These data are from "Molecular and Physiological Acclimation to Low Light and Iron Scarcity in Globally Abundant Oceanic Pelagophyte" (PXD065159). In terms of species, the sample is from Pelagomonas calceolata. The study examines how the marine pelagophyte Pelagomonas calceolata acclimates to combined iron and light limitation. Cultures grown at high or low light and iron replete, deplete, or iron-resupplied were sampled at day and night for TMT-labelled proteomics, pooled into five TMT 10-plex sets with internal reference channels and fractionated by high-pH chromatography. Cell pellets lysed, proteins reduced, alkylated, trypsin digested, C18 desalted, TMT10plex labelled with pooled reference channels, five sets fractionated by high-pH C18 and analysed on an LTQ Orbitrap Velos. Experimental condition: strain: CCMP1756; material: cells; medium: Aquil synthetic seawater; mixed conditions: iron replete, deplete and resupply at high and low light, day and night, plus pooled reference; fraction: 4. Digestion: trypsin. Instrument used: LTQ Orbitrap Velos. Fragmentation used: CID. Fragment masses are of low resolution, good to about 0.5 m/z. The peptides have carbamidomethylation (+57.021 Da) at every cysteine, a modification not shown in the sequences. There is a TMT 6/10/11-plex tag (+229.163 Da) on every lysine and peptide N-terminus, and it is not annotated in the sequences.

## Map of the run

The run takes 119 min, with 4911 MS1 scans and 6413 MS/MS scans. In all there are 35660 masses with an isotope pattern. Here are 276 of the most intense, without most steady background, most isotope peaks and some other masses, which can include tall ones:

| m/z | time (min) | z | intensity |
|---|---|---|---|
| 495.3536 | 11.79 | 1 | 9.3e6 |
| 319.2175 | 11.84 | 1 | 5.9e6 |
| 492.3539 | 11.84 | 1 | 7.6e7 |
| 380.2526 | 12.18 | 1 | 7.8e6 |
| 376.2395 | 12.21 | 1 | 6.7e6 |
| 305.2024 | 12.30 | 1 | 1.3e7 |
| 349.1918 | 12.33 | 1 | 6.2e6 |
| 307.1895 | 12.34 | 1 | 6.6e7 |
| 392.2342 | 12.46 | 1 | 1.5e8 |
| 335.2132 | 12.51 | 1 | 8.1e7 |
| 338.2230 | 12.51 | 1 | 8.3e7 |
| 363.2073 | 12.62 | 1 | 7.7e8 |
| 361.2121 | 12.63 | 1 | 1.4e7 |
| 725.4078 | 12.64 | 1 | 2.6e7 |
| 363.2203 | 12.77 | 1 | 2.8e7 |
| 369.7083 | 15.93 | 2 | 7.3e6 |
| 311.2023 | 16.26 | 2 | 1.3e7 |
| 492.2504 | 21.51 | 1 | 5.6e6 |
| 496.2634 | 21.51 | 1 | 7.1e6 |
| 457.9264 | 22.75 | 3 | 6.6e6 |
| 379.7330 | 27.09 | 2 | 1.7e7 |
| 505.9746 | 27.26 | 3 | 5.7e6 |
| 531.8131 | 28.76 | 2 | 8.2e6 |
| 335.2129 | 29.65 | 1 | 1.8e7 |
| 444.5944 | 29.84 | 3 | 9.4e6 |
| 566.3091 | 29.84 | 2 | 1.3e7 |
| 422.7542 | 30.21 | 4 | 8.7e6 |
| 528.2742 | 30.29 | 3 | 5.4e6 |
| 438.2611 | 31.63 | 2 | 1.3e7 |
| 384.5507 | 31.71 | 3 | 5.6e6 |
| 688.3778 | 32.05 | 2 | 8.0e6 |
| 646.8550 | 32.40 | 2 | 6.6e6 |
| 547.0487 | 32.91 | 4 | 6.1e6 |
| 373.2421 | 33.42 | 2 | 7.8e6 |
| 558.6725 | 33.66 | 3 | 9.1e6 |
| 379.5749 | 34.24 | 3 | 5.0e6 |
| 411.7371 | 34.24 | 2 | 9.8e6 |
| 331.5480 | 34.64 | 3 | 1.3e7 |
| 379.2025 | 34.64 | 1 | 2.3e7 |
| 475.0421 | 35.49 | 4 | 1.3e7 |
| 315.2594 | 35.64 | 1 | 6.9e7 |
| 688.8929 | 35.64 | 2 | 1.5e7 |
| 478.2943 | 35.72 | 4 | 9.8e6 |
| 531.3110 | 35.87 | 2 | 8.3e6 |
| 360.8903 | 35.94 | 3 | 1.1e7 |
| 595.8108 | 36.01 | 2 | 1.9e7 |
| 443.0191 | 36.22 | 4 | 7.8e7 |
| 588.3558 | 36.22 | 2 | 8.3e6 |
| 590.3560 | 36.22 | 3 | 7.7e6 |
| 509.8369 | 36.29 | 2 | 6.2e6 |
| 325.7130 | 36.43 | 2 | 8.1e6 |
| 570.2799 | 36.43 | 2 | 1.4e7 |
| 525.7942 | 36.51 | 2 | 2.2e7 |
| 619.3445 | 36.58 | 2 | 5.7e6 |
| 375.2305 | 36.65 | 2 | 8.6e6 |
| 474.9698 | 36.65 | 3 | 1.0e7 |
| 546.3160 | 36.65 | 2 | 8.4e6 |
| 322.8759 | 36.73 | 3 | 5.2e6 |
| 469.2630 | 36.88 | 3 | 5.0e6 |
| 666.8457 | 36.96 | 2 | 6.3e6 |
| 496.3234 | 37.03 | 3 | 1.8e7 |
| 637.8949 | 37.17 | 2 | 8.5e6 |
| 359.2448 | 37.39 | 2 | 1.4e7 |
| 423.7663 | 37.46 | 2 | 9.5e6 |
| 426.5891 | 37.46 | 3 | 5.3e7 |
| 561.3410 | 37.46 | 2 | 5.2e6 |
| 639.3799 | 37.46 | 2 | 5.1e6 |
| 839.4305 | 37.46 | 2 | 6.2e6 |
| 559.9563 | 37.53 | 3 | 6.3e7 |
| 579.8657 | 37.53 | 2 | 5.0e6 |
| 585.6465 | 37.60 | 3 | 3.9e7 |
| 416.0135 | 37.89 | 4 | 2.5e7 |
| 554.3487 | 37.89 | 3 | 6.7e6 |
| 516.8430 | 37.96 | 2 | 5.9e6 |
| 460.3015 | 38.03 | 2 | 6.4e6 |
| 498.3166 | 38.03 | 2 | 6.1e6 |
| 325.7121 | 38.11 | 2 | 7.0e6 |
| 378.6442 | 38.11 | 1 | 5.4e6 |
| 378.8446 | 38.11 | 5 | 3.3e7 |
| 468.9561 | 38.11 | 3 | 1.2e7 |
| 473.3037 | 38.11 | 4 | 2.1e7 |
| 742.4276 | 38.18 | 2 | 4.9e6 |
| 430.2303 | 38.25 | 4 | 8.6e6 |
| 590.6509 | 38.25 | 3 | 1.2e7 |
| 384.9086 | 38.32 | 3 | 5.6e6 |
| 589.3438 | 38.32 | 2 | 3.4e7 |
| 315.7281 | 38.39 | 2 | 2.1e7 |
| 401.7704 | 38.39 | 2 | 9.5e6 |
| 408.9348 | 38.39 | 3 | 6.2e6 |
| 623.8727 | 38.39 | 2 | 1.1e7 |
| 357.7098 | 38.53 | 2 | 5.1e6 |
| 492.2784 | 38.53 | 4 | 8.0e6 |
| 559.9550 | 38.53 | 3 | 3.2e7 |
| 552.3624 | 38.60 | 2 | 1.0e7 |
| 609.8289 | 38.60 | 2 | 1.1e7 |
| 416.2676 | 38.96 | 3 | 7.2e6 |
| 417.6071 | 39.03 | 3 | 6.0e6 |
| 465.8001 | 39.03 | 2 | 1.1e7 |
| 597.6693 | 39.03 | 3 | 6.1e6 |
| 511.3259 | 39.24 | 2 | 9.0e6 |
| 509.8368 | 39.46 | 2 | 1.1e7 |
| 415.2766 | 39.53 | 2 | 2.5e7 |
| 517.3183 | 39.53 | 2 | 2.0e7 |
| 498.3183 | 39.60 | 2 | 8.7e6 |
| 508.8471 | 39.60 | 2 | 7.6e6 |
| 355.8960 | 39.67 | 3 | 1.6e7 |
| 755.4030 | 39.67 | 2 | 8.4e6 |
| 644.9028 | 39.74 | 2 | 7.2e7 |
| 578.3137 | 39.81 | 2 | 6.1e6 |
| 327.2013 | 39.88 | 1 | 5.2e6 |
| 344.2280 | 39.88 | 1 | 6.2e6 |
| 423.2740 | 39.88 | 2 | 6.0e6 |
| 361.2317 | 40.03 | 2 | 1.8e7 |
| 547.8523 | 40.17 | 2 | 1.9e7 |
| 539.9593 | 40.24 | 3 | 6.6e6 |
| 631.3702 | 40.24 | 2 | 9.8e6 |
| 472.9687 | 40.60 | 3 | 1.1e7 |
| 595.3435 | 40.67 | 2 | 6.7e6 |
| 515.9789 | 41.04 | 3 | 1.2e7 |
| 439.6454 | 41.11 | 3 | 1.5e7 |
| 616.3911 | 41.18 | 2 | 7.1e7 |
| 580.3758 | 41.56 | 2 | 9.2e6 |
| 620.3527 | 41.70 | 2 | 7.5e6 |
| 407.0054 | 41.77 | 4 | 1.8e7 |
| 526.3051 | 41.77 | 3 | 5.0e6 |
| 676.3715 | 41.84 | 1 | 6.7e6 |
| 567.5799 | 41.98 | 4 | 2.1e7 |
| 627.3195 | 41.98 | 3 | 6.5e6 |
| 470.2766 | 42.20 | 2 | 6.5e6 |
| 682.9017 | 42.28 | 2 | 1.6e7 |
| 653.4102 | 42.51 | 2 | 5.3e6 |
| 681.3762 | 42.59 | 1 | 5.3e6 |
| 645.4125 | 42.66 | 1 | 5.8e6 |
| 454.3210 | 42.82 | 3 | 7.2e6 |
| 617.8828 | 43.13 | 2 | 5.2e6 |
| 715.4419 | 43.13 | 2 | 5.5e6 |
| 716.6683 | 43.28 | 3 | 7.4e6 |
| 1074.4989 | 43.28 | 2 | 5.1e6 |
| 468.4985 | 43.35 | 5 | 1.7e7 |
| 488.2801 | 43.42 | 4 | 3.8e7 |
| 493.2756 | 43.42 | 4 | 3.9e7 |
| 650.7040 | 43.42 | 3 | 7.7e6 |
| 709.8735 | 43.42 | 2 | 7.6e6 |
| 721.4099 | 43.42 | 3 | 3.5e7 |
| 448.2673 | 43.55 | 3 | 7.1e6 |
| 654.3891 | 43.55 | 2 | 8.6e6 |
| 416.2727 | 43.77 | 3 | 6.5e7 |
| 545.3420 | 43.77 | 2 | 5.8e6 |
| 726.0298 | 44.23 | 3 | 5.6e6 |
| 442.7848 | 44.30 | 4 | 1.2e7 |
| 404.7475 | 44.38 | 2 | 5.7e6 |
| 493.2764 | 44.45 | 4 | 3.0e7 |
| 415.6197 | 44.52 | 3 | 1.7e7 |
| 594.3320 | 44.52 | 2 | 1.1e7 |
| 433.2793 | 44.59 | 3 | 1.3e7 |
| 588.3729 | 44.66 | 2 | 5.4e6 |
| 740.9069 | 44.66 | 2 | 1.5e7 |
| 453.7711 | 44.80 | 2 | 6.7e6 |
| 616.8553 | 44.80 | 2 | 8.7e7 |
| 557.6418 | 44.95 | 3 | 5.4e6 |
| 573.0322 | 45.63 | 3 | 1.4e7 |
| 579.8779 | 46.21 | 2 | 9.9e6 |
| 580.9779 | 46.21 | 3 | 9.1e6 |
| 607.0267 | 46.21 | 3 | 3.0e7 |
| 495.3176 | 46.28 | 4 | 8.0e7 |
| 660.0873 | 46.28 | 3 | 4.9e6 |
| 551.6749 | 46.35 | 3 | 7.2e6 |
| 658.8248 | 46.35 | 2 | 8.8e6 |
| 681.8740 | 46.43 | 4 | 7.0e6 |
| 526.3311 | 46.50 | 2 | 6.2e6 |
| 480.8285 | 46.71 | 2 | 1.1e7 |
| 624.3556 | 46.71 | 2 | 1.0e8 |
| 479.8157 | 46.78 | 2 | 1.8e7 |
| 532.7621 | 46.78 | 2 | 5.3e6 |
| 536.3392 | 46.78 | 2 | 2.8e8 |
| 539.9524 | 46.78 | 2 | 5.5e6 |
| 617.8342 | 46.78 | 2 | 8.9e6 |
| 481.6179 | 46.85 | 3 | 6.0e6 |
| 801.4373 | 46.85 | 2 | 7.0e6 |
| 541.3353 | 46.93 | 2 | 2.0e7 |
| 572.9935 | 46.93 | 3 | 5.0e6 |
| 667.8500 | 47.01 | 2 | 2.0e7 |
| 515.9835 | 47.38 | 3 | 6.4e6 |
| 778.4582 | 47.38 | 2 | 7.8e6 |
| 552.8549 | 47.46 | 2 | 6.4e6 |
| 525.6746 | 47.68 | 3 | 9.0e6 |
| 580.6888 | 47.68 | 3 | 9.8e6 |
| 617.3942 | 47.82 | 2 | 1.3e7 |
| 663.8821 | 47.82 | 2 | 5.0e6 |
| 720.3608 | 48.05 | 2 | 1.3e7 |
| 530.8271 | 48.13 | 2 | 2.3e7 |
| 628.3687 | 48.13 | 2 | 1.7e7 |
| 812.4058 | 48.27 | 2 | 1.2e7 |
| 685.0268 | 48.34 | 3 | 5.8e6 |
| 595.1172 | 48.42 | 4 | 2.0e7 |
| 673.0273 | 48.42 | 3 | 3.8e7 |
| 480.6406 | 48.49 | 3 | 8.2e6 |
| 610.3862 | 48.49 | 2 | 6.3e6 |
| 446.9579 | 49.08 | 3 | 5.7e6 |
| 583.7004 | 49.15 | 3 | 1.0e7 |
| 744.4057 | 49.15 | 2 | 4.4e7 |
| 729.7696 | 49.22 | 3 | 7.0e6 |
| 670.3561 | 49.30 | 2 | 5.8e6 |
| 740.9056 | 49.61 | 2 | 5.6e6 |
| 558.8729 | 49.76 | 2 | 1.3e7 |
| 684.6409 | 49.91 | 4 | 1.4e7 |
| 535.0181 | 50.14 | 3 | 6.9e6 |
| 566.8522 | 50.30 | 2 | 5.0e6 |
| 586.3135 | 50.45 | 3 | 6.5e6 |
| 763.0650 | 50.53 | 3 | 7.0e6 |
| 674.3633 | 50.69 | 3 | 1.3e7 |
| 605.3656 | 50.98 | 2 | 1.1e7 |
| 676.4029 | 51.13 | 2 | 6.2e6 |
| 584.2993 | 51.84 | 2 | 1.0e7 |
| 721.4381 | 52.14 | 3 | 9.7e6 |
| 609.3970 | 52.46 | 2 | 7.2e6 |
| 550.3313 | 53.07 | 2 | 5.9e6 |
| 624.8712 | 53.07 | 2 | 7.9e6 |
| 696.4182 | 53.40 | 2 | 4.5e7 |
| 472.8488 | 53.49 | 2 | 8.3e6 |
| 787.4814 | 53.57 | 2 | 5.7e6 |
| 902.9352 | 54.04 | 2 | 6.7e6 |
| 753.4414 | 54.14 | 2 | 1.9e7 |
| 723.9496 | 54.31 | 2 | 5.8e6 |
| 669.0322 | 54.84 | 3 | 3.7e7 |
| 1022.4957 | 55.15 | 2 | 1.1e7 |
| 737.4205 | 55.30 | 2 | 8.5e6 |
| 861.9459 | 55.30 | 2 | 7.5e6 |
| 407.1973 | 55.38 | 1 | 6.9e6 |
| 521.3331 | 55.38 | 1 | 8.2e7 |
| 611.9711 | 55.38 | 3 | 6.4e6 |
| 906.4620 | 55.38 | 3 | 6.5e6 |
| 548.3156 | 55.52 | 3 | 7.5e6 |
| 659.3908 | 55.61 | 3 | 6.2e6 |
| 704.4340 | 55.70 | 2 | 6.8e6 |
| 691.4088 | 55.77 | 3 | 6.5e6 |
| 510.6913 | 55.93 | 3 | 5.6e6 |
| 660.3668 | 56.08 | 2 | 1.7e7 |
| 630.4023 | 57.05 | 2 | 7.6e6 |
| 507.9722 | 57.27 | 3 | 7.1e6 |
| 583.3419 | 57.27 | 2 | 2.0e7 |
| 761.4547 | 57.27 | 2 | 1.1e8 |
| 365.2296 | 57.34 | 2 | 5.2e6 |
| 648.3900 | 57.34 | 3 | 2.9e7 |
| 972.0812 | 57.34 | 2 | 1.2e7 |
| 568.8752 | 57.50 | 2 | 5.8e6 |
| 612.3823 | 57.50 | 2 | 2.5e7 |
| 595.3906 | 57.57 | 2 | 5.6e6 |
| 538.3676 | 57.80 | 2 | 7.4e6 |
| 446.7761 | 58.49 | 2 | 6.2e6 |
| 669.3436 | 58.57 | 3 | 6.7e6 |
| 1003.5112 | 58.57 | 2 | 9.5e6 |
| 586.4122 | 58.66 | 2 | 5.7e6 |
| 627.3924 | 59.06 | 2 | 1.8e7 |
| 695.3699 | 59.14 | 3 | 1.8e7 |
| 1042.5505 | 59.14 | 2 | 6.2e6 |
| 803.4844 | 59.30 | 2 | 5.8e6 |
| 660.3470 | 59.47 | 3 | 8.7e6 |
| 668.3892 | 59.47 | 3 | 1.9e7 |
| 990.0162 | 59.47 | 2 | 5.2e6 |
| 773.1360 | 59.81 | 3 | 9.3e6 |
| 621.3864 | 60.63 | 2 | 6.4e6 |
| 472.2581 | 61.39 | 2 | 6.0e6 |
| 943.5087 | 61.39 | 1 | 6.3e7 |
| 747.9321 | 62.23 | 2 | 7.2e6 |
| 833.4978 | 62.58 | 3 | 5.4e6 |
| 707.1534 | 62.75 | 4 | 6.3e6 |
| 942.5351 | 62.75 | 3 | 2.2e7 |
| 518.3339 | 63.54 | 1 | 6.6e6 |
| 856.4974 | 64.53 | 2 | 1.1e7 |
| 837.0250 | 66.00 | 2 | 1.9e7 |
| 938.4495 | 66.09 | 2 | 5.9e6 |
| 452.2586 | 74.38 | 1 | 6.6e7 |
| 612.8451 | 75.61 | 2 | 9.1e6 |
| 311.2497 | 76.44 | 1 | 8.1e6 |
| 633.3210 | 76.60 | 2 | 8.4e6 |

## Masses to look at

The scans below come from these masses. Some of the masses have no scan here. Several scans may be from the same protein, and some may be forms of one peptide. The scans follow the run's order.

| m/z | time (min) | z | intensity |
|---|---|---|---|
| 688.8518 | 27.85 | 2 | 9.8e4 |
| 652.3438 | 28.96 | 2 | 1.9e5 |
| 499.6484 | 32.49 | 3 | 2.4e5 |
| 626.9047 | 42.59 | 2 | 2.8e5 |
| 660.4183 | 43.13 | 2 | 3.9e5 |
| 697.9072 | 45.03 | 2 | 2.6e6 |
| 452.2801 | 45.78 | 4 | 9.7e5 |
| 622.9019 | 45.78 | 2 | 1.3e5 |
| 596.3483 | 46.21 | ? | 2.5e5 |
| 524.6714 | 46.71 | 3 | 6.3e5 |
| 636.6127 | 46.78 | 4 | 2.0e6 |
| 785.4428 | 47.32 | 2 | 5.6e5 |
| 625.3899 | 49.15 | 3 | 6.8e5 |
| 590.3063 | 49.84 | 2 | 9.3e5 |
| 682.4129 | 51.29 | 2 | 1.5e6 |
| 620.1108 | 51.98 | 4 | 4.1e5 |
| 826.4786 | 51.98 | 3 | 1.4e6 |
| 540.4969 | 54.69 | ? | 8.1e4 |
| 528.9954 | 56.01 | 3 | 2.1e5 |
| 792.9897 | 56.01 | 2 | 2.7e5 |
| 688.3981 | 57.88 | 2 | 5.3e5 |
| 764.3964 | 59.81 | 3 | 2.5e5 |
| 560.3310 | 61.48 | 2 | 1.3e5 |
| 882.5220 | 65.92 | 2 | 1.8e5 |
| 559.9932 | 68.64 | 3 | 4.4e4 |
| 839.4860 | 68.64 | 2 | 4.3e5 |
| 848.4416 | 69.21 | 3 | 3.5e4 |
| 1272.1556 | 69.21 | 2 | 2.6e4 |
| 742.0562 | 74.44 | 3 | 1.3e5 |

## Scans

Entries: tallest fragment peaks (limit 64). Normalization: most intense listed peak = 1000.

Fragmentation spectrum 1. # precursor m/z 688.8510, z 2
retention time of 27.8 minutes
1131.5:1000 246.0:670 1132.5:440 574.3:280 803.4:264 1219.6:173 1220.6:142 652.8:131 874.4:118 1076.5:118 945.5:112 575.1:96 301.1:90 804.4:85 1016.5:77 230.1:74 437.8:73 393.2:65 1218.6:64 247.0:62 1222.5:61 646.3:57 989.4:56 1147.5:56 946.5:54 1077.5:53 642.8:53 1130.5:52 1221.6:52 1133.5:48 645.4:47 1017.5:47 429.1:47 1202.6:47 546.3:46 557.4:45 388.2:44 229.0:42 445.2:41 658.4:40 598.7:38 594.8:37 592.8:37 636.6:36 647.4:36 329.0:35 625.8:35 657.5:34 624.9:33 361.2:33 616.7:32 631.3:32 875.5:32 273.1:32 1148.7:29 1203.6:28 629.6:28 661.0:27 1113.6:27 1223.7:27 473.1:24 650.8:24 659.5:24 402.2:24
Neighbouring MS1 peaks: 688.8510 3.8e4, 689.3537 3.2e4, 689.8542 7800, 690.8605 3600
Assigned peaks:
246.0 y2
361.2 y3
989.4 y10
1076.5 y11
301.1 b1
388.2 b2
445.2 b3
874.4 b7
945.5 b8
1016.5 b9
1131.5 b10
1202.6 b11
229.0 y2-NH3
273.1 a1
546.3 a4
574.3 b4 or y6
803.4 y8 or b6
875.5 b7 M+1
946.5 b8 M+1
1017.5 b9 M+1
1077.5 y11 M+1
1132.5 b10 M+1
1203.6 b11 M+1
Rank 1: ASGETQAAADAR
Estimated confidence: very high, 99%
Source protein: Uncharacterized protein (PECAL_5P27870, A0A8J2SVP8)

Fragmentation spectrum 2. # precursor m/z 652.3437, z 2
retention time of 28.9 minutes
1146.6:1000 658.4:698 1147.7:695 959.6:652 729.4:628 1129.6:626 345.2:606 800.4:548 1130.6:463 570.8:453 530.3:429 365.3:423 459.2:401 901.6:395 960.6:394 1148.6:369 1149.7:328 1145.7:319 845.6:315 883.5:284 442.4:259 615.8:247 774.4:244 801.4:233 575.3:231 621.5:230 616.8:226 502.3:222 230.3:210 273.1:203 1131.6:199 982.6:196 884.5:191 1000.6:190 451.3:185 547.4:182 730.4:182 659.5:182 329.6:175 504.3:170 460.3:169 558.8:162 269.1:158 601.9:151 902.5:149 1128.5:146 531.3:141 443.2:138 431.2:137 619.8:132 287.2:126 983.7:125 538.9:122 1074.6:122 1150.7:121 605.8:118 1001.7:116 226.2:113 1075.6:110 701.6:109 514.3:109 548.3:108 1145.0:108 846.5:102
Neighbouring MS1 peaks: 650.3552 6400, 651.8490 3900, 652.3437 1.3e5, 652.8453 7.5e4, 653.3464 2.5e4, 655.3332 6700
Assigned peaks:
504.3 y4
575.3 y5
774.4 y7
845.6 y8
959.6 y9
345.2 b1
459.2 b2
530.3 b3
658.4 b4
729.4 b5
800.4 b6
901.6 b7
1000.6 b8
1129.6 b9
287.2 y2-NH3
883.5 b7-H2O
982.6 b8-H2O
431.2 a2
502.3 a3
460.3 b2 M+1
531.3 b3 M+1
659.5 b4 M+1
730.4 b5 M+1
801.4 b6 M+1
846.5 y8 M+1
902.5 b7 M+1
960.6 y9 M+1
983.7 b8-H2O M+1
1001.7 b8 M+1
1130.6 b9 M+1
Rank 1: DNAQAATVER
Estimated confidence: very high, 99%
Source protein: peptidylprolyl isomerase (PECAL_3P25880, A0A8J2WYF4)

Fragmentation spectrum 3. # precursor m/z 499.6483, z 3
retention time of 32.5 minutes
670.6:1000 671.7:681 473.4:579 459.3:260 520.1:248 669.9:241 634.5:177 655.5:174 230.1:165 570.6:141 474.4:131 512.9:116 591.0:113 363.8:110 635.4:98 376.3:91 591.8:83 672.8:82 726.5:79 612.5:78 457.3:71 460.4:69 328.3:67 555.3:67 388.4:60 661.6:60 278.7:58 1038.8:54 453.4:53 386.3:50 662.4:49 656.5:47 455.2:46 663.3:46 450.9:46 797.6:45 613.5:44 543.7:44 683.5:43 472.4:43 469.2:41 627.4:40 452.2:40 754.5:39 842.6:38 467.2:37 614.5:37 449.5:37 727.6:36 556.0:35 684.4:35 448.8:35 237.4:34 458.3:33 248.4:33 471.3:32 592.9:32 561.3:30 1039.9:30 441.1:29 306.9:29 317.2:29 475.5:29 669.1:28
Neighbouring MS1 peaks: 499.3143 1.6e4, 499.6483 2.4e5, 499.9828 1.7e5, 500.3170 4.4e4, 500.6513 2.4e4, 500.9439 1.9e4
Assigned peaks:
376.3 y1
473.4 y2
386.3 y5²⁺
842.6 y6
471.3 y7²⁺
1038.8 y8
520.1 y8²⁺
591.0 y10²⁺
317.2 b1
459.3 b3
230.1 b3²⁺
655.5 b5
328.3 b5²⁺
726.5 b6
363.8 b6²⁺
797.6 b7
512.9 b9²⁺
561.3 b10²⁺
754.5 y5-NH3
460.4 b3 M+1
474.4 y2 M+1
656.5 b5 M+1
727.6 b6 M+1
1039.9 y8 M+1
Rank 1: SAAPVAAARPK
Estimated confidence: very high, 99%
Source protein: WW domain-containing protein (PECAL_3P12080, A0A8J2WYM6)

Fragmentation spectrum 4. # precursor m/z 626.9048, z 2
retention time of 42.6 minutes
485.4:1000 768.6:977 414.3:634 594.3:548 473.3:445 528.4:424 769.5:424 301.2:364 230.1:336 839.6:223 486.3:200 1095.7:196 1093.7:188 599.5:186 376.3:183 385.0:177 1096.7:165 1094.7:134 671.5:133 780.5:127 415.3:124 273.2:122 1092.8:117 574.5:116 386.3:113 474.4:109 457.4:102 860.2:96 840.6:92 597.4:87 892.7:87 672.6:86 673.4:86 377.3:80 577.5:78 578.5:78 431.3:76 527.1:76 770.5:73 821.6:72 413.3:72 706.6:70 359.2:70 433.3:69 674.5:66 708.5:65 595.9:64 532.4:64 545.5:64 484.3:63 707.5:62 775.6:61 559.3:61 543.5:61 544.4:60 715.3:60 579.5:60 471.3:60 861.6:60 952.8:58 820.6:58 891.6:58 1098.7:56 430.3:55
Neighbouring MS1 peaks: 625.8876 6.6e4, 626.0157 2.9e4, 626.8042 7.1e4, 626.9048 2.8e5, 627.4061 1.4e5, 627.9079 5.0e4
Assigned peaks:
376.3 y1
473.3 y2
574.5 y3
671.5 y4
768.6 y5
385.0 y5²⁺
839.6 y6
952.8 y7
301.2 b1
414.3 b2
485.4 b3
780.5 b6
821.6 y6-H2O
273.2 a1
386.3 a2
457.4 a3
415.3 b2 M+1
474.4 y2 M+1
486.3 b3 M+1
769.5 y5 M+1
840.6 y6 M+1
Rank 1: AIAPPTPK
Estimated confidence: very high, 99%
Source protein: valine--tRNA ligase (PCAL00307_LOCUS13307, A0A7S3ZY77)

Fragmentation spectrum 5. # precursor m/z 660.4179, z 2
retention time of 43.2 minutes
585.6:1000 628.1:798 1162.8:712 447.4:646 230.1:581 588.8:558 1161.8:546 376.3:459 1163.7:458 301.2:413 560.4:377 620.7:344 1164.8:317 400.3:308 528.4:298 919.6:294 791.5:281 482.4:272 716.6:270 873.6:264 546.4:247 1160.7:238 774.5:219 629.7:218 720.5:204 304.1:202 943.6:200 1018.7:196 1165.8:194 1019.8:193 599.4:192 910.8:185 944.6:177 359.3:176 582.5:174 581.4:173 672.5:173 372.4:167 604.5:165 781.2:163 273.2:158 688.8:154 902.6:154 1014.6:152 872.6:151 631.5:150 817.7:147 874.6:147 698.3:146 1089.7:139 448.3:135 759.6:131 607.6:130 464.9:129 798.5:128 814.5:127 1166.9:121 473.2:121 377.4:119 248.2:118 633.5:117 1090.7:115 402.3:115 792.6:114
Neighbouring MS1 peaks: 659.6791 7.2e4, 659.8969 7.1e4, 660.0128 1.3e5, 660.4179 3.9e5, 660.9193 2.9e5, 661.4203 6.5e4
Assigned peaks:
376.3 y1
447.4 y2
546.4 y3
716.6 y5
817.7 y6
301.2 b1
402.3 b2
604.5 b4
774.5 b6
873.6 b7
528.4 y3-H2O
273.2 a1
377.4 y1 M+1
448.3 y2 M+1
874.6 b7 M+1
Rank 1: ATTTGLVAK
Estimated confidence: very high, 99%
Source protein: PDZ domain-containing protein (PECAL_3P06100, A0A8J2WIZ0)

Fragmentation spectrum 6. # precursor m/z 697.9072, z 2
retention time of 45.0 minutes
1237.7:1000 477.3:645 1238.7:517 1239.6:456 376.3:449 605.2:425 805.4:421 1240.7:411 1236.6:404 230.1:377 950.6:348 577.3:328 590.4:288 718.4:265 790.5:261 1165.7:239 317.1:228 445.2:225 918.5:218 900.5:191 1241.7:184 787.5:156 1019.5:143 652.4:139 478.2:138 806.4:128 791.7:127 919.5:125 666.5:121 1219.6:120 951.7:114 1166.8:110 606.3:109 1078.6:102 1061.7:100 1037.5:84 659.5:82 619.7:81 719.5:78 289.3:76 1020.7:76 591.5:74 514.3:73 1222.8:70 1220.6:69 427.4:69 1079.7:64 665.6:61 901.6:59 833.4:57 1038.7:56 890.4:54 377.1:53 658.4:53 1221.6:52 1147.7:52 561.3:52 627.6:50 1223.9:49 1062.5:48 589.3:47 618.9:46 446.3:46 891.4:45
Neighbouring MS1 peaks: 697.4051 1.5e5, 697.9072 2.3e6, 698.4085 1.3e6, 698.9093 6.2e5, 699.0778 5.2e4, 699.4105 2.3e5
Assigned peaks:
376.3 y1
477.3 y2
590.4 y3
790.5 y5
950.6 y6
1078.6 y7
317.1 b1
445.2 b2
605.2 b3
718.4 b4
805.4 b5
918.5 b6
1019.5 b7
427.4 b2-H2O
900.5 b6-H2O
289.3 a1
577.3 a3
890.4 a6
377.1 y1 M+1
446.3 b2 M+1
478.2 y2 M+1
591.5 y3 M+1
606.3 b3 M+1
719.5 b4 M+1
791.7 y5 M+1
806.4 b5 M+1
919.5 b6 M+1
951.7 y6 M+1
1020.7 b7 M+1
1079.7 y7 M+1
Rank 1: SQCLSITK
Estimated confidence: very high, 99%
Source protein: Uncharacterized protein (PCAL00307_LOCUS4899, A0A7S3ZP72)

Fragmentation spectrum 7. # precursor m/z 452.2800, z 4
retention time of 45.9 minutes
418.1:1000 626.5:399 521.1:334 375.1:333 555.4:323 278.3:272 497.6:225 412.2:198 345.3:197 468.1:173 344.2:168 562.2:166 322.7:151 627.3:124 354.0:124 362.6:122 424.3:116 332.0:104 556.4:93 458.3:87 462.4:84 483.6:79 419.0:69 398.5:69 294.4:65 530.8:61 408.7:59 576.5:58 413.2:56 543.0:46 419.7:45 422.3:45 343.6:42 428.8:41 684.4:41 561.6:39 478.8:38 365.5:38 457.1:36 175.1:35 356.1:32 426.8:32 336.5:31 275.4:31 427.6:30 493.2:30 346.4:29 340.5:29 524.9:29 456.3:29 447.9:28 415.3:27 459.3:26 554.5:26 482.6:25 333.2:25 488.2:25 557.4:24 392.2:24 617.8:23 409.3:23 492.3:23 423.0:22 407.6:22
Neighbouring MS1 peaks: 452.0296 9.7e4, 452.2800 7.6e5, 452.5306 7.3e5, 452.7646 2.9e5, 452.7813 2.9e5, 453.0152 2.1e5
Assigned peaks:
175.1 y1
345.3 y3
458.3 y4
555.4 y5
278.3 y5²⁺
684.4 y6
344.2 b2²⁺
497.6 b5²⁺
562.2 b6²⁺
375.1 b6³⁺
626.5 b7²⁺
418.1 b7³⁺
412.2 b3²⁺ or b7-H2O³⁺
459.3 y4 M+1
556.4 y5 M+1
Rank 1: KVHGLEEPLGLR
Estimated confidence: high, 95%
Source protein: Acetyl-CoA carboxylase (PCAL00307_LOCUS13123, A0A7S4E955)

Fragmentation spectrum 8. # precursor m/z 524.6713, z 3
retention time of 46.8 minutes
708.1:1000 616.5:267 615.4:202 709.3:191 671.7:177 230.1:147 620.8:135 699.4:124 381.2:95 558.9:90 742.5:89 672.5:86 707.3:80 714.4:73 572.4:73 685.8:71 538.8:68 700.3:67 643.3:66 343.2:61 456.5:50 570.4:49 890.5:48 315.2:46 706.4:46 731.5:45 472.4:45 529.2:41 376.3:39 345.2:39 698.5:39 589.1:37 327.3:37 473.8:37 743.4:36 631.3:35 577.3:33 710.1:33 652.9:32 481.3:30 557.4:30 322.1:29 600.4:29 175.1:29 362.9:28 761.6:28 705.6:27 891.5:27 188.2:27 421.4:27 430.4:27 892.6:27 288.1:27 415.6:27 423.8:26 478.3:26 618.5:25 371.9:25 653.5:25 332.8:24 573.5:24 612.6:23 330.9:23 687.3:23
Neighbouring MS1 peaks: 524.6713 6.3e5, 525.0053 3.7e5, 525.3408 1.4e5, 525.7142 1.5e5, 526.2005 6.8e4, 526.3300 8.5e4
Assigned peaks:
175.1 y1
731.5 y5
558.9 y9²⁺
615.4 y10²⁺
343.2 b1
456.5 b2
570.4 b3
671.7 b4
742.5 b5
699.4 b10²⁺
672.5 b4 M+1
743.4 b5 M+1
Rank 1: LLNTAVAAGKR
Estimated confidence: very high, 99%
Source protein: Glutamyl-tRNA reductase (PCAL00307_LOCUS11071, A0A7S3ZW00)

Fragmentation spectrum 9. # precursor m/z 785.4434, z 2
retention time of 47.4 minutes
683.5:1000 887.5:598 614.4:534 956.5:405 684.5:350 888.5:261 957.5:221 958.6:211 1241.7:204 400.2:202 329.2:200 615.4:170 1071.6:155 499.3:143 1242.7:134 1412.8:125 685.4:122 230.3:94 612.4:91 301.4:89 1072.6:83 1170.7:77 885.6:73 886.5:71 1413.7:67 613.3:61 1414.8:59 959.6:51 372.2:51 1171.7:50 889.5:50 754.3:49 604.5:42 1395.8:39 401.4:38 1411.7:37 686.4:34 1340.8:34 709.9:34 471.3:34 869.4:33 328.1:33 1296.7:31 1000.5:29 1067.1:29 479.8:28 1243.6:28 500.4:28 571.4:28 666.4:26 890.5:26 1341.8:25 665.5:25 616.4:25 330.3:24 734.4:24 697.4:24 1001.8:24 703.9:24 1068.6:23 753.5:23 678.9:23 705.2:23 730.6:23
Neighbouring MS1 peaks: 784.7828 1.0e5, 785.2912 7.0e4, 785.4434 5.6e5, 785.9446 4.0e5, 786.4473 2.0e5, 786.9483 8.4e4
Assigned peaks:
612.4 y6
683.5 y7
885.6 y9
956.5 y10
1071.6 y11
1170.7 y12
1241.7 y13
329.2 b1
400.2 b2
499.3 b3
614.4 b4
685.4 b5
887.5 b7
1296.7 b12
1395.8 b13
665.5 y7-H2O
666.4 y7-NH3
869.4 b7-H2O
301.4 a1
372.2 a2
471.3 a3
401.4 b2 M+1
500.4 b3 M+1
615.4 b4 M+1
684.5 y7 M+1
686.4 b5 M+1
888.5 b7 M+1
957.5 y10 M+1
1072.6 y11 M+1
1171.7 y12 M+1
1242.7 y13 M+1
Rank 1: VAVDASDAPVAAVR
Estimated confidence: very high, 99%
Source protein: peptidylprolyl isomerase (PECAL_3P25880, A0A8J2WYF4)

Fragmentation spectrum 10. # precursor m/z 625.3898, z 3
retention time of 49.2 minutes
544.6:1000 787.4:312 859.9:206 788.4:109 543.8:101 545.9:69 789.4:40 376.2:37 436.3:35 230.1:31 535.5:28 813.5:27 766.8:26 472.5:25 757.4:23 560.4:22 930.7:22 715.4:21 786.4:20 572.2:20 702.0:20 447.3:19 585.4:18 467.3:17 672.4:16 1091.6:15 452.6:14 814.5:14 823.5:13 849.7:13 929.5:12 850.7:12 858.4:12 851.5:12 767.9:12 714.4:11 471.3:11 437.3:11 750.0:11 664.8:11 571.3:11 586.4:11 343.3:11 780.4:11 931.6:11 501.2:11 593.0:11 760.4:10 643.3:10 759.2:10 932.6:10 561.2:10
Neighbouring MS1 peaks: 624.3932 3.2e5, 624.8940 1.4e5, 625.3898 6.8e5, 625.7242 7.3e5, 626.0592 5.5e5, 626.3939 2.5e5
Assigned peaks:
376.2 y1
544.6 y6²⁺
766.8 y10²⁺
472.5 b2
787.4 b5
535.5 y6-H2O²⁺
757.4 y10-H2O²⁺
788.4 b5 M+1
Rank 1: LELSDPSKVAK
Estimated confidence: very high, 99%
Source protein: Acetyl-CoA carboxylase (PCAL00307_LOCUS13123, A0A7S4E955)

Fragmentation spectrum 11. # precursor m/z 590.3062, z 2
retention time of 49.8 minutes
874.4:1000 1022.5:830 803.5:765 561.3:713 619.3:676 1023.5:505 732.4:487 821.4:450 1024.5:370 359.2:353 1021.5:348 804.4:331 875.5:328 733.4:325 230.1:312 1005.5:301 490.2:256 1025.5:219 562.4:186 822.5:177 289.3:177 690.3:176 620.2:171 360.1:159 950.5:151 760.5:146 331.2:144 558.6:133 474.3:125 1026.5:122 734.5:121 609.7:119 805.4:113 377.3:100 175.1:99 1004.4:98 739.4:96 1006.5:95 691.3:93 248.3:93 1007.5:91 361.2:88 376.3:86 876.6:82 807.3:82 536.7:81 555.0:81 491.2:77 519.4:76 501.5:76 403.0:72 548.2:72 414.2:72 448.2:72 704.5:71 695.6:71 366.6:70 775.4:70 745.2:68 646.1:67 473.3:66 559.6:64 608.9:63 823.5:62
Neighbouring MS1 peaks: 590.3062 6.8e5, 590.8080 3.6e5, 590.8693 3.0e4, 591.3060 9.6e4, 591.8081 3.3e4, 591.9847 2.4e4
Assigned peaks:
175.1 y1
377.3 y3
448.2 y4
561.3 y5
690.3 y6
821.4 y7
359.2 b1
490.2 b2
619.3 b3
732.4 b4
803.5 b5
874.4 b6
1005.5 b7
473.3 b2-NH3
331.2 a1
775.4 a5
491.2 b2 M+1
562.4 y5 M+1
620.2 b3 M+1
691.3 y6 M+1
804.4 b5 M+1
822.5 y7 M+1
875.5 b6 M+1
1006.5 b7 M+1
Rank 1: EMELAAMR
Estimated confidence: very high, 99%
Source protein: Acetyl-CoA carboxylase (PCAL00307_LOCUS13123, A0A7S4E955)

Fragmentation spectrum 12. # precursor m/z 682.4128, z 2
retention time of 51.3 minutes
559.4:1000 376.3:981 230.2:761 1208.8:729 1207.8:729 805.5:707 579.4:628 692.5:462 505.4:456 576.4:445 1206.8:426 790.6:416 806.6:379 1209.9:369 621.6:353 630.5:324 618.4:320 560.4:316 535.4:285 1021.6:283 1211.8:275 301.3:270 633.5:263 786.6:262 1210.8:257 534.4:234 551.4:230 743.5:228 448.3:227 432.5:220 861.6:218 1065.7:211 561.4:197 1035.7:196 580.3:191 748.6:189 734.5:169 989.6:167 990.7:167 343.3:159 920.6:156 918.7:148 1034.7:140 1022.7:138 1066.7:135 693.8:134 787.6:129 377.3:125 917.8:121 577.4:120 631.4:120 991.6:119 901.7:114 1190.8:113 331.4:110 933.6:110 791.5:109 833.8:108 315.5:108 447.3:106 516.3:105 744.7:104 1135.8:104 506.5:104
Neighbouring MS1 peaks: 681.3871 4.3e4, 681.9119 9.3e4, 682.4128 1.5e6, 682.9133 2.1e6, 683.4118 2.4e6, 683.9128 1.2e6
Assigned peaks:
376.3 y1
534.4 y3
621.6 y4
734.5 y5
805.5 y6
920.6 y7
1021.6 y8
343.3 b1
559.4 b3
630.5 b4
743.5 b5
315.5 a1
377.3 y1 M+1
560.4 b3 M+1
631.4 b4 M+1
744.7 b5 M+1
806.6 y6 M+1
1022.7 y8 M+1
Rank 1: ITDALSGTK
Estimated confidence: very high, 99%
Source protein: HPP transmembrane region domain-containing protein (PCAL00307_LOCUS16575, A0A7S4A1U0)

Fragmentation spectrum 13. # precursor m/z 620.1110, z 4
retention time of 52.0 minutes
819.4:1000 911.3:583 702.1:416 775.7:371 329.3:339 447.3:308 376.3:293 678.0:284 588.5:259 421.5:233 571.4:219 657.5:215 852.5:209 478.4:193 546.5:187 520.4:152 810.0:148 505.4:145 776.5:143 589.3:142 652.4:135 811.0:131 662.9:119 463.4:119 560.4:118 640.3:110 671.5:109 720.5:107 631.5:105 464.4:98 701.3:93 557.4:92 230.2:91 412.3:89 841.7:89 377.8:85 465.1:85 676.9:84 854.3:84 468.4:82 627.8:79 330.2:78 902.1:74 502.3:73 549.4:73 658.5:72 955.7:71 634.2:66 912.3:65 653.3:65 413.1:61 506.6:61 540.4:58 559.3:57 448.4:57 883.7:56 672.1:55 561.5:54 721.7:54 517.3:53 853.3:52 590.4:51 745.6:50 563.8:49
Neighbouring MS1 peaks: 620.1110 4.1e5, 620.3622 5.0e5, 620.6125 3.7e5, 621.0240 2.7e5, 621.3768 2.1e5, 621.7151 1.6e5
Assigned peaks:
376.3 y1
447.3 y2
560.4 y3
657.5 y4
329.3 y4²⁺
841.7 y6
421.5 y6²⁺
465.1 y7²⁺
559.3 b6²⁺
652.4 b8²⁺
702.1 b9²⁺
775.7 b10²⁺
819.4 b11²⁺
911.3 b13²⁺
902.1 b13-H2O²⁺
448.4 y2 M+1
561.5 y3 M+1
658.5 y4 M+1
Rank 1: SVSKEQADVFSPSPLAK
Estimated confidence: very high, 99%
Source protein: Acetyl-CoA carboxylase (PCAL00307_LOCUS13123, A0A7S4E955)

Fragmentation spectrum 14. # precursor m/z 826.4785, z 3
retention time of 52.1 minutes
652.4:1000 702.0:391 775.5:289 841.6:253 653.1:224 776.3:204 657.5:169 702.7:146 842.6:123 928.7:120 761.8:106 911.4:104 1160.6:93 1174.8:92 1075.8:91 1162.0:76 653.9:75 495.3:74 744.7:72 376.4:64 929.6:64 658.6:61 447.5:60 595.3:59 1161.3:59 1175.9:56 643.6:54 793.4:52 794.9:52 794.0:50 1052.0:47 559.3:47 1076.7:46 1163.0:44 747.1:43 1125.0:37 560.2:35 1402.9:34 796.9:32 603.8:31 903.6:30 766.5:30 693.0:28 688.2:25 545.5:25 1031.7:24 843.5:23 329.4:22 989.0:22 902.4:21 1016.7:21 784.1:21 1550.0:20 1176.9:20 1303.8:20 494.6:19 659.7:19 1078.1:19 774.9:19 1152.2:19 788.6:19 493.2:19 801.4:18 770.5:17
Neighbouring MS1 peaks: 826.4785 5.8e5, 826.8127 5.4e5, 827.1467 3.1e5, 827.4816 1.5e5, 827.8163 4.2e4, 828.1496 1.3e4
Same neutral mass as scan 13, at another charge and at about the same time. Shared peaks include that scan's b9²⁺, b10²⁺, b13²⁺, y1, y2, y4, y4²⁺ and y6.
Assigned peaks:
376.4 y1
447.5 y2
657.5 y4
329.4 y4²⁺
841.6 y6
928.7 y7
1075.8 y8
1174.8 y9
1031.7 y15²⁺
1303.8 b8
652.4 b8²⁺
1402.9 b9
702.0 b9²⁺
1550.0 b10
775.5 b10²⁺
911.4 b13²⁺
643.6 b8-H2O²⁺
693.0 b9-H2O²⁺
766.5 b10-H2O²⁺
658.6 y4 M+1
842.6 y6 M+1
929.6 y7 M+1
1076.7 y8 M+1
1175.9 y9 M+1
Rank 1: SVSKEQADVFSPSPLAK
Estimated confidence: very high, 99%
Source protein: Acetyl-CoA carboxylase (PCAL00307_LOCUS13123, A0A7S4E955)

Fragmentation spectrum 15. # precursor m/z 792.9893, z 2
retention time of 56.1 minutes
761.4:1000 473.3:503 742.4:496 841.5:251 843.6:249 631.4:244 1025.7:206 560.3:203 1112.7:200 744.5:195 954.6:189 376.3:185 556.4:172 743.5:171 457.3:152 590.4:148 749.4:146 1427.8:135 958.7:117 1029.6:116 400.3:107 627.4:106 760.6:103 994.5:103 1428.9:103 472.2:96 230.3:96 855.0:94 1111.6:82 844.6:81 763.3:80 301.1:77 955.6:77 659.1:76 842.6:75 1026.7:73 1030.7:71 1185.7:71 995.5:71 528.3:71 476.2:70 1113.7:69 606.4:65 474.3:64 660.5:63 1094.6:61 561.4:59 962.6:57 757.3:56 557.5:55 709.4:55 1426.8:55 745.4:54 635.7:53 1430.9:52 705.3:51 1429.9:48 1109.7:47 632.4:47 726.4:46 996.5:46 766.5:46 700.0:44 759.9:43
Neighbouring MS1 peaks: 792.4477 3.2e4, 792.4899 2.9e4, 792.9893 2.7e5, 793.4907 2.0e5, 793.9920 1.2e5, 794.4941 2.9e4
Assigned peaks:
376.3 y1
473.3 y2
560.3 y3
631.4 y4
744.5 y5
843.6 y6
958.7 y7
1029.6 y8
1185.7 y10
301.1 b1
400.3 b2
457.3 b3
556.4 b4
627.4 b5
742.4 b6
841.5 b7
954.6 b8
1025.7 b9
1112.7 b10
726.4 y5-H2O
1111.6 y9-NH3
1094.6 b10-H2O
528.3 a4
474.3 y2 M+1
557.5 b4 M+1
561.4 y3 M+1
632.4 y4 M+1
743.5 b6 M+1
745.4 y5 M+1
842.6 b7 M+1
844.6 y6 M+1
955.6 b8 M+1
1026.7 b9 M+1
1030.7 y8 M+1
1113.7 b10 M+1
Rank 1: AVGVADVLASPK
Estimated confidence: very high, 99%
Source protein: Methyltransferase type 11 domain-containing protein (PCAL00307_LOCUS22151, A0A7S4A7W0)

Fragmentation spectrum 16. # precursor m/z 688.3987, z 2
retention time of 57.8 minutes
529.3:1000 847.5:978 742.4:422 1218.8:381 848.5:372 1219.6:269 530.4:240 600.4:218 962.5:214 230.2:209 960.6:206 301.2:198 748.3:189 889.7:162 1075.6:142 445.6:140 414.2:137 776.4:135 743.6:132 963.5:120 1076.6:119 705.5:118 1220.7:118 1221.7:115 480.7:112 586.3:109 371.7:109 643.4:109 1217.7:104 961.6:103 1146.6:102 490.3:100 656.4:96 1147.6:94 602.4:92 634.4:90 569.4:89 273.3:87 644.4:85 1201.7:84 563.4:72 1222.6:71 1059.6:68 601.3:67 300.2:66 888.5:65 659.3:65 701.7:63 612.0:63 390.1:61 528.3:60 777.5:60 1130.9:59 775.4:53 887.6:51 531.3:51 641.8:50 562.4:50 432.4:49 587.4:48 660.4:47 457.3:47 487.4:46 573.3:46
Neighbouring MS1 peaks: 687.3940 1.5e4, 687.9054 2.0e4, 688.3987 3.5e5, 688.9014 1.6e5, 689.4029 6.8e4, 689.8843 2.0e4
Assigned peaks:
487.4 y5
634.4 y6
705.5 y7
776.4 y8
847.5 y9
962.5 y10
1075.6 y11
301.2 b1
414.2 b2
529.3 b3
600.4 b4
742.4 b6
960.6 b8
1059.6 b9
1201.7 b11
300.2 y3-NH3
273.3 a1
643.4 a5
530.4 b3 M+1
601.3 b4 M+1
743.6 b6 M+1
777.5 y8 M+1
848.5 y9 M+1
961.6 b8 M+1
963.5 y10 M+1
1076.6 y11 M+1
Rank 1: ALDAAAFAVAAR
Estimated confidence: very high, 99%
Source protein: Acetyl-CoA carboxylase (PCAL00307_LOCUS13123, A0A7S4E955)

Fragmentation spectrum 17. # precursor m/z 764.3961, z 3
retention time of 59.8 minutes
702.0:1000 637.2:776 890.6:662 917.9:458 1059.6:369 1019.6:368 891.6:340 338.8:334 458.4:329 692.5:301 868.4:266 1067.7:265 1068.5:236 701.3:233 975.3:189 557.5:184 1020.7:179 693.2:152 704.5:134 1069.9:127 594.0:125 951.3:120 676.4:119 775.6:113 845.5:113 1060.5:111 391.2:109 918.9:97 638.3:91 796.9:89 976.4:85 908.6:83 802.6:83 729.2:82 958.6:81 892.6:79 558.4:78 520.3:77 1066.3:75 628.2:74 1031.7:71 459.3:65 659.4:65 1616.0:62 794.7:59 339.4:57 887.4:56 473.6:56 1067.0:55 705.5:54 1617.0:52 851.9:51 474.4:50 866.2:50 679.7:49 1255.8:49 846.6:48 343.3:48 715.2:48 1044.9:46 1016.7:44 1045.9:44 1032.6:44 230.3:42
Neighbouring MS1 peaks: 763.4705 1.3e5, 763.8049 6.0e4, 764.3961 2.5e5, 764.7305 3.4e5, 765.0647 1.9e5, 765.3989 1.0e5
Assigned peaks:
391.2 y3
520.3 y4
676.4 y5
338.8 y5²⁺
637.2 y11²⁺
701.3 y12²⁺
794.7 y14²⁺
917.9 y16²⁺
975.3 y17²⁺
343.3 b1
458.4 b2
557.5 b3
704.5 b4
775.6 b5
890.6 b6
1019.6 b7
1616.0 b13
951.3 b15²⁺
659.4 y5-NH3
845.5 y7-NH3
958.6 y8-NH3
1255.8 y11-NH3
692.5 y12-H2O²⁺
908.6 y16-H2O²⁺
459.3 b2 M+1
558.4 b3 M+1
705.5 b4 M+1
846.6 y7-NH3 M+1
891.6 b6 M+1
1020.7 b7 M+1
1617.0 b13 M+1
Rank 1: LDVFADEPVTIADRESER
Estimated confidence: very high, 99%
Source protein: Histidinol-phosphatase (PECAL_1P29910, A0A8J2WFJ9)

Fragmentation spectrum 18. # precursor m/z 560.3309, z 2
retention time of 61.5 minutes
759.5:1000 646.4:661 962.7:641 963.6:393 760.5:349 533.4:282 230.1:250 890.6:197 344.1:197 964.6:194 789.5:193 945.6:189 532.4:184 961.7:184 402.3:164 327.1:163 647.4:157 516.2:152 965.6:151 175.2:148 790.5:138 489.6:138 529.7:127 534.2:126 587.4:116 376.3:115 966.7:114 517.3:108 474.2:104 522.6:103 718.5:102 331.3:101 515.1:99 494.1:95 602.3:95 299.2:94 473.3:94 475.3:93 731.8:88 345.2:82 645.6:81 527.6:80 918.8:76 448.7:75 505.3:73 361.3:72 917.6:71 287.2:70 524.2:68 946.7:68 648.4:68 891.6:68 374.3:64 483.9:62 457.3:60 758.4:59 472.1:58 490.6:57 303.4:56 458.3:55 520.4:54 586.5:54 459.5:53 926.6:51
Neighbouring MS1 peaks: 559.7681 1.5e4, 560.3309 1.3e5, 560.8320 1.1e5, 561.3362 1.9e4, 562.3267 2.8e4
Assigned peaks:
175.2 y1
361.3 y2
474.2 y3
587.4 y4
718.5 y5
789.5 y6
331.3 b1
402.3 b2
533.4 b3
646.4 b4
759.5 b5
945.6 b6
457.3 y3-NH3
303.4 a1
374.3 a2
505.3 a3
917.6 a6
534.2 b3 M+1
647.4 b4 M+1
760.5 b5 M+1
946.7 b6 M+1
Rank 1: TAMLLWR
Estimated confidence: very high, 99%
Source protein: Pentacotripeptide-repeat region of PRORP domain-containing protein (PECAL_3P25070, A0A8J2SRY0)

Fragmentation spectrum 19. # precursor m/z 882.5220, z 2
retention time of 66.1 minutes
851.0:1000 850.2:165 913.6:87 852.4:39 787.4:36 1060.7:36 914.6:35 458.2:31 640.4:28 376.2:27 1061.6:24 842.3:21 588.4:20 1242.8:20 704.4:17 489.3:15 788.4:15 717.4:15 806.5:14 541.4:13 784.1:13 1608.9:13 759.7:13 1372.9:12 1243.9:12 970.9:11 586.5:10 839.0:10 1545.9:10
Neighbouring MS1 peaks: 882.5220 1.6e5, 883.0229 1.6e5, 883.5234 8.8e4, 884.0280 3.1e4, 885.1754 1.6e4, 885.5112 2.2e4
Assigned peaks:
376.2 y1
489.3 y2
588.4 y3
717.4 y4
913.6 y6
1060.7 y7
458.2 b2
851.0 b5
914.6 y6 M+1
1061.6 y7 M+1
Rank 1: VEM[+15.9949]VFPVEVLK
Estimated confidence: very high, 99%
Source protein: Uncharacterized protein (PCAL00307_LOCUS4899, A0A7S3ZP72)

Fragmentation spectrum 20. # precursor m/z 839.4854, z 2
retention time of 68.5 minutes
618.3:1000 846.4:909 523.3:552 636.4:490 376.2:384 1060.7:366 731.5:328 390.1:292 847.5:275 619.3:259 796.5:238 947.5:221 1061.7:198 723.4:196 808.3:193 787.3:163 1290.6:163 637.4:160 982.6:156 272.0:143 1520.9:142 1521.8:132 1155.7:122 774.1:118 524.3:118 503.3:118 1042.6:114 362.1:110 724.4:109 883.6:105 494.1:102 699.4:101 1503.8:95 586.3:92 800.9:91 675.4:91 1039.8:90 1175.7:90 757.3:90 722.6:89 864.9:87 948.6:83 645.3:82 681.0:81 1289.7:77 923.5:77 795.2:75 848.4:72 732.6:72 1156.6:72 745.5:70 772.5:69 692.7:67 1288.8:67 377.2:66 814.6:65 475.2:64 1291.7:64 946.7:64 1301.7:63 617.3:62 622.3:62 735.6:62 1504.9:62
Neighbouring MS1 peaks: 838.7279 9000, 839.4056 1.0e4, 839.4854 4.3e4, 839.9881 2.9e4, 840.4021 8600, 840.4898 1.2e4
Assigned peaks:
376.2 y1
523.3 y2
636.4 y3
735.6 y4
947.5 y6
1060.7 y7
1175.7 y8
1288.8 y9
390.1 b1
503.3 b2
618.3 b3
731.5 b4
846.4 b5
1042.6 b7
1155.7 b8
814.6 y5-H2O
362.1 a1
475.2 a2
377.2 y1 M+1
524.3 y2 M+1
619.3 b3 M+1
637.4 y3 M+1
732.6 b4 M+1
847.5 b5 M+1
948.6 y6 M+1
1061.7 y7 M+1
1156.6 b8 M+1
Rank 1: CIDLDPVLFK
Estimated confidence: very high, 99%
Source protein: CobW C-terminal domain-containing protein (PCAL00307_LOCUS3236, A0A7S4E3I3)

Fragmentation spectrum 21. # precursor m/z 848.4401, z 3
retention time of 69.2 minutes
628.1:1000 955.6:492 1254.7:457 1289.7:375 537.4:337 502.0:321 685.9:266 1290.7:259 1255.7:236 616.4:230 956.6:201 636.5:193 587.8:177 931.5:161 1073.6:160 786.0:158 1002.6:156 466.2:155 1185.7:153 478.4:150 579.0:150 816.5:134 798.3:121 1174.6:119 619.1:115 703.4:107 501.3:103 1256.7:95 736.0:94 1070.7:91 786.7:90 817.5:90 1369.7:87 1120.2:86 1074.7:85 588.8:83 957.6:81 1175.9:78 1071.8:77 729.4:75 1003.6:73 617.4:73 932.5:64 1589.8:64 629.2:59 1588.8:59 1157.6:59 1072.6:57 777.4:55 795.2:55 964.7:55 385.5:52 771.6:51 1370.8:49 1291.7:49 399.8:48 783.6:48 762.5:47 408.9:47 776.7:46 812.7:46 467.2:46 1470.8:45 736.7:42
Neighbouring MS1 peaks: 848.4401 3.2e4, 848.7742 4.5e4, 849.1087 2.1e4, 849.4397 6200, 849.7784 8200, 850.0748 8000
Assigned peaks:
729.4 y6
955.6 y8
478.4 y8²⁺
1070.7 y9
1157.6 y10
1254.7 y11
628.1 y11²⁺
1369.7 y12
1470.8 y13
736.0 y13²⁺
771.6 y14²⁺
501.3 b3
703.4 b5
816.5 b6
931.5 b7
466.2 b7²⁺
1002.6 b8
502.0 b8²⁺
1073.6 b9
537.4 b9²⁺
1174.6 b10
1289.7 b11
1588.8 b14
795.2 b14²⁺
619.1 y11-H2O²⁺
762.5 y14-H2O²⁺
636.5 b11-H2O²⁺
786.0 b14-H2O²⁺
616.4 y5 or b4
817.5 b6 M+1
932.5 b7 M+1
956.6 y8 M+1
1003.6 b8 M+1
1071.8 y9 M+1
1074.7 b9 M+1
1255.7 y11 M+1
1290.7 b11 M+1
1370.8 y12 M+1
1589.8 b14 M+1
Rank 1: SLADSLDAATDPSDPELNTLLR
Estimated confidence: very high, 99%
Source protein: DIS3-like exonuclease 1 (PECAL_3P19070, A0A8J2SR87)

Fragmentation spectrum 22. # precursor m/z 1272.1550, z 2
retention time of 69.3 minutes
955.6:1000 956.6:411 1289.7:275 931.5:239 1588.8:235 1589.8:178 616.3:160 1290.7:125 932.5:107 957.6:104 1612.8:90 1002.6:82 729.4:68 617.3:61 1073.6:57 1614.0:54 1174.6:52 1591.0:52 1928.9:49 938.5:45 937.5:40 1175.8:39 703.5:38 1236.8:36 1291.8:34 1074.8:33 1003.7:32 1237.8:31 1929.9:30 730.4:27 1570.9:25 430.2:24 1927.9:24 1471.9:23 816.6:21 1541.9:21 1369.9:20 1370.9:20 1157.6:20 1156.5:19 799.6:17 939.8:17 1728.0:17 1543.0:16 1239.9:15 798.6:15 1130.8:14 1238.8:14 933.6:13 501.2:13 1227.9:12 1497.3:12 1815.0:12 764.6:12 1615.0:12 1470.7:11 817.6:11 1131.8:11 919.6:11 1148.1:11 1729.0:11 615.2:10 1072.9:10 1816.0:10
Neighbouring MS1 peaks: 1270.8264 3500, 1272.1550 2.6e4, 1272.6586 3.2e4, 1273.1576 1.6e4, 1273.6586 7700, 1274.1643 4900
The same neutral mass as scan 21, in a different charge state and at about the same time. The peaks in common include scan 21's b7, b8, b9, b10, b11, b14, y6 and y8.
Assigned peaks:
729.4 y6
955.6 y8
1541.9 y14
1612.8 y15
430.2 b2
703.5 b5
816.6 b6
931.5 b7
1002.6 b8
1073.6 b9
1174.6 b10
1289.7 b11
1588.8 b14
937.5 y8-H2O
938.5 y8-NH3
1236.8 y11-H2O
1570.9 b14-H2O
616.3 y5 or b4
730.4 y6 M+1
817.6 b6 M+1
932.5 b7 M+1
956.6 y8 M+1
1003.7 b8 M+1
1074.8 b9 M+1
1175.8 b10 M+1
1237.8 y11-H2O M+1
1290.7 b11 M+1
1543.0 y14 M+1
1589.8 b14 M+1
1614.0 y15 M+1
Rank 1: SLADSLDAATDPSDPELNTLLR
Estimated confidence: high, 95%
Source protein: DIS3-like exonuclease 1 (PECAL_3P19070, A0A8J2SR87)

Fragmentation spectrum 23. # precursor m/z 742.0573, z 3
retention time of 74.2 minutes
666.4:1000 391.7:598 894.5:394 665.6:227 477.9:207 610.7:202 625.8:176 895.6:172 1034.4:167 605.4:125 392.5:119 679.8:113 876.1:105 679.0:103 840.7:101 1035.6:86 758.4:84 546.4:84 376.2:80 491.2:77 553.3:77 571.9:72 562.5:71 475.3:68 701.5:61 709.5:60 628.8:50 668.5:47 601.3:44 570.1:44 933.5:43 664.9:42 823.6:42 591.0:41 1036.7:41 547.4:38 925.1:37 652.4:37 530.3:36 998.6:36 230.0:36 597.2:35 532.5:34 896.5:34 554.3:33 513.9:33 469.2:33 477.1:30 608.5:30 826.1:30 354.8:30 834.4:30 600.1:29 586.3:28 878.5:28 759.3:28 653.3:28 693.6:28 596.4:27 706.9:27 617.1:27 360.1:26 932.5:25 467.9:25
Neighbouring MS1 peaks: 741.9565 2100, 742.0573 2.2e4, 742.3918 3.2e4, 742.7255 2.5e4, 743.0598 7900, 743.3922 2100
Assigned peaks: no ion series assigned
Rank 1: no reliable match

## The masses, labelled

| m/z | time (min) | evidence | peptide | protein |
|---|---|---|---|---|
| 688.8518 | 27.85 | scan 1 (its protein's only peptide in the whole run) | ASGETQAAADAR | Uncharacterized protein (A0A8J2SVP8) (rests on one peptide) |
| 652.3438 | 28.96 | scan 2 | DNAQAATVER | peptidylprolyl isomerase (A0A8J2WYF4) |
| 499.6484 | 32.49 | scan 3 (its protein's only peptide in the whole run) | SAAPVAAARPK | WW domain-containing protein (A0A8J2WYM6) (rests on one peptide) |
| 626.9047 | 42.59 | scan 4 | AIAPPTPK | valine--tRNA ligase (A0A7S3ZY77) |
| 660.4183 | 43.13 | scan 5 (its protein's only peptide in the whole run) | ATTTGLVAK | PDZ domain-containing protein (A0A8J2WIZ0) (rests on one peptide) |
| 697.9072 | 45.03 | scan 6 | SQCLSITK | Uncharacterized protein (A0A7S3ZP72) |
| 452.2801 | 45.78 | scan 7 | KVHGLEEPLGLR | Acetyl-CoA carboxylase (A0A7S4E955) |
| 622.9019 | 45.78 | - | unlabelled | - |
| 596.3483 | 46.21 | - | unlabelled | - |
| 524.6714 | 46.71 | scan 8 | LLNTAVAAGKR | Glutamyl-tRNA reductase (A0A7S3ZW00) |
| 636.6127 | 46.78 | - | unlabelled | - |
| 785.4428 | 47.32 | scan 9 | VAVDASDAPVAAVR | peptidylprolyl isomerase (A0A8J2WYF4) |
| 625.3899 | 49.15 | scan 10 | LELSDPSKVAK | Acetyl-CoA carboxylase (A0A7S4E955) |
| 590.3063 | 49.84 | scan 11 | EMELAAMR | Acetyl-CoA carboxylase (A0A7S4E955) |
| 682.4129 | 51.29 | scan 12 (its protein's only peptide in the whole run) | ITDALSGTK | HPP transmembrane region domain-containing protein (A0A7S4A1U0) (rests on one peptide) |
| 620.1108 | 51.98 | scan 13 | SVSKEQADVFSPSPLAK | Acetyl-CoA carboxylase (A0A7S4E955) |
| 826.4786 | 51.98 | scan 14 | SVSKEQADVFSPSPLAK | Acetyl-CoA carboxylase (A0A7S4E955) |
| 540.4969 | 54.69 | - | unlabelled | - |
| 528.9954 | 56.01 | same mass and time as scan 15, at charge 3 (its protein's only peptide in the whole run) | AVGVADVLASPK | Methyltransferase type 11 domain-containing protein (A0A7S4A7W0) (rests on one peptide) |
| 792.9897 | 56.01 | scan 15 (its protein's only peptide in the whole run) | AVGVADVLASPK | Methyltransferase type 11 domain-containing protein (A0A7S4A7W0) (rests on one peptide) |
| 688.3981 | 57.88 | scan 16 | ALDAAAFAVAAR | Acetyl-CoA carboxylase (A0A7S4E955) |
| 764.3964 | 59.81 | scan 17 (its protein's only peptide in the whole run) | LDVFADEPVTIADRESER | Histidinol-phosphatase (A0A8J2WFJ9) (rests on one peptide) |
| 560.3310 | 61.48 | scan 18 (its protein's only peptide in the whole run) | TAMLLWR | Pentacotripeptide-repeat region of PRORP domain-containing protein (A0A8J2SRY0) (rests on one peptide) |
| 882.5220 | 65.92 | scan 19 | VEM[+15.9949]VFPVEVLK | Uncharacterized protein (A0A7S3ZP72) |
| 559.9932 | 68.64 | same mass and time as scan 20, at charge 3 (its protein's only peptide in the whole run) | CIDLDPVLFK | CobW C-terminal domain-containing protein (A0A7S4E3I3) (rests on one peptide) |
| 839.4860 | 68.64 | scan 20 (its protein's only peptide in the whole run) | CIDLDPVLFK | CobW C-terminal domain-containing protein (A0A7S4E3I3) (rests on one peptide) |
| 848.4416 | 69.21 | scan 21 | SLADSLDAATDPSDPELNTLLR | DIS3-like exonuclease 1 (A0A8J2SR87) |
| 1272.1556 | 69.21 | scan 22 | SLADSLDAATDPSDPELNTLLR | DIS3-like exonuclease 1 (A0A8J2SR87) |
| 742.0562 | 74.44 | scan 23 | unlabelled | - |

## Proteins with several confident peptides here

- Scans 2 and 9: 2 peptides of peptidylprolyl isomerase (PECAL_3P25880, A0A8J2WYF4). These scans cover residues 148-161 and 231-240 of its 418 residues.
- Scans 6 and 19: 2 peptides of Uncharacterized protein (PCAL00307_LOCUS4899, A0A7S3ZP72). These scans cover residues 77-84 and 127-137 of its 218 residues.
- Scans 7, 10, 11, 13, 14 and 16: 5 peptides of Acetyl-CoA carboxylase (PCAL00307_LOCUS13123, A0A7S4E955). These scans cover residues 329-336, 652-663, 746-756, 1049-1060 and 1093-1109 of its 1798 residues.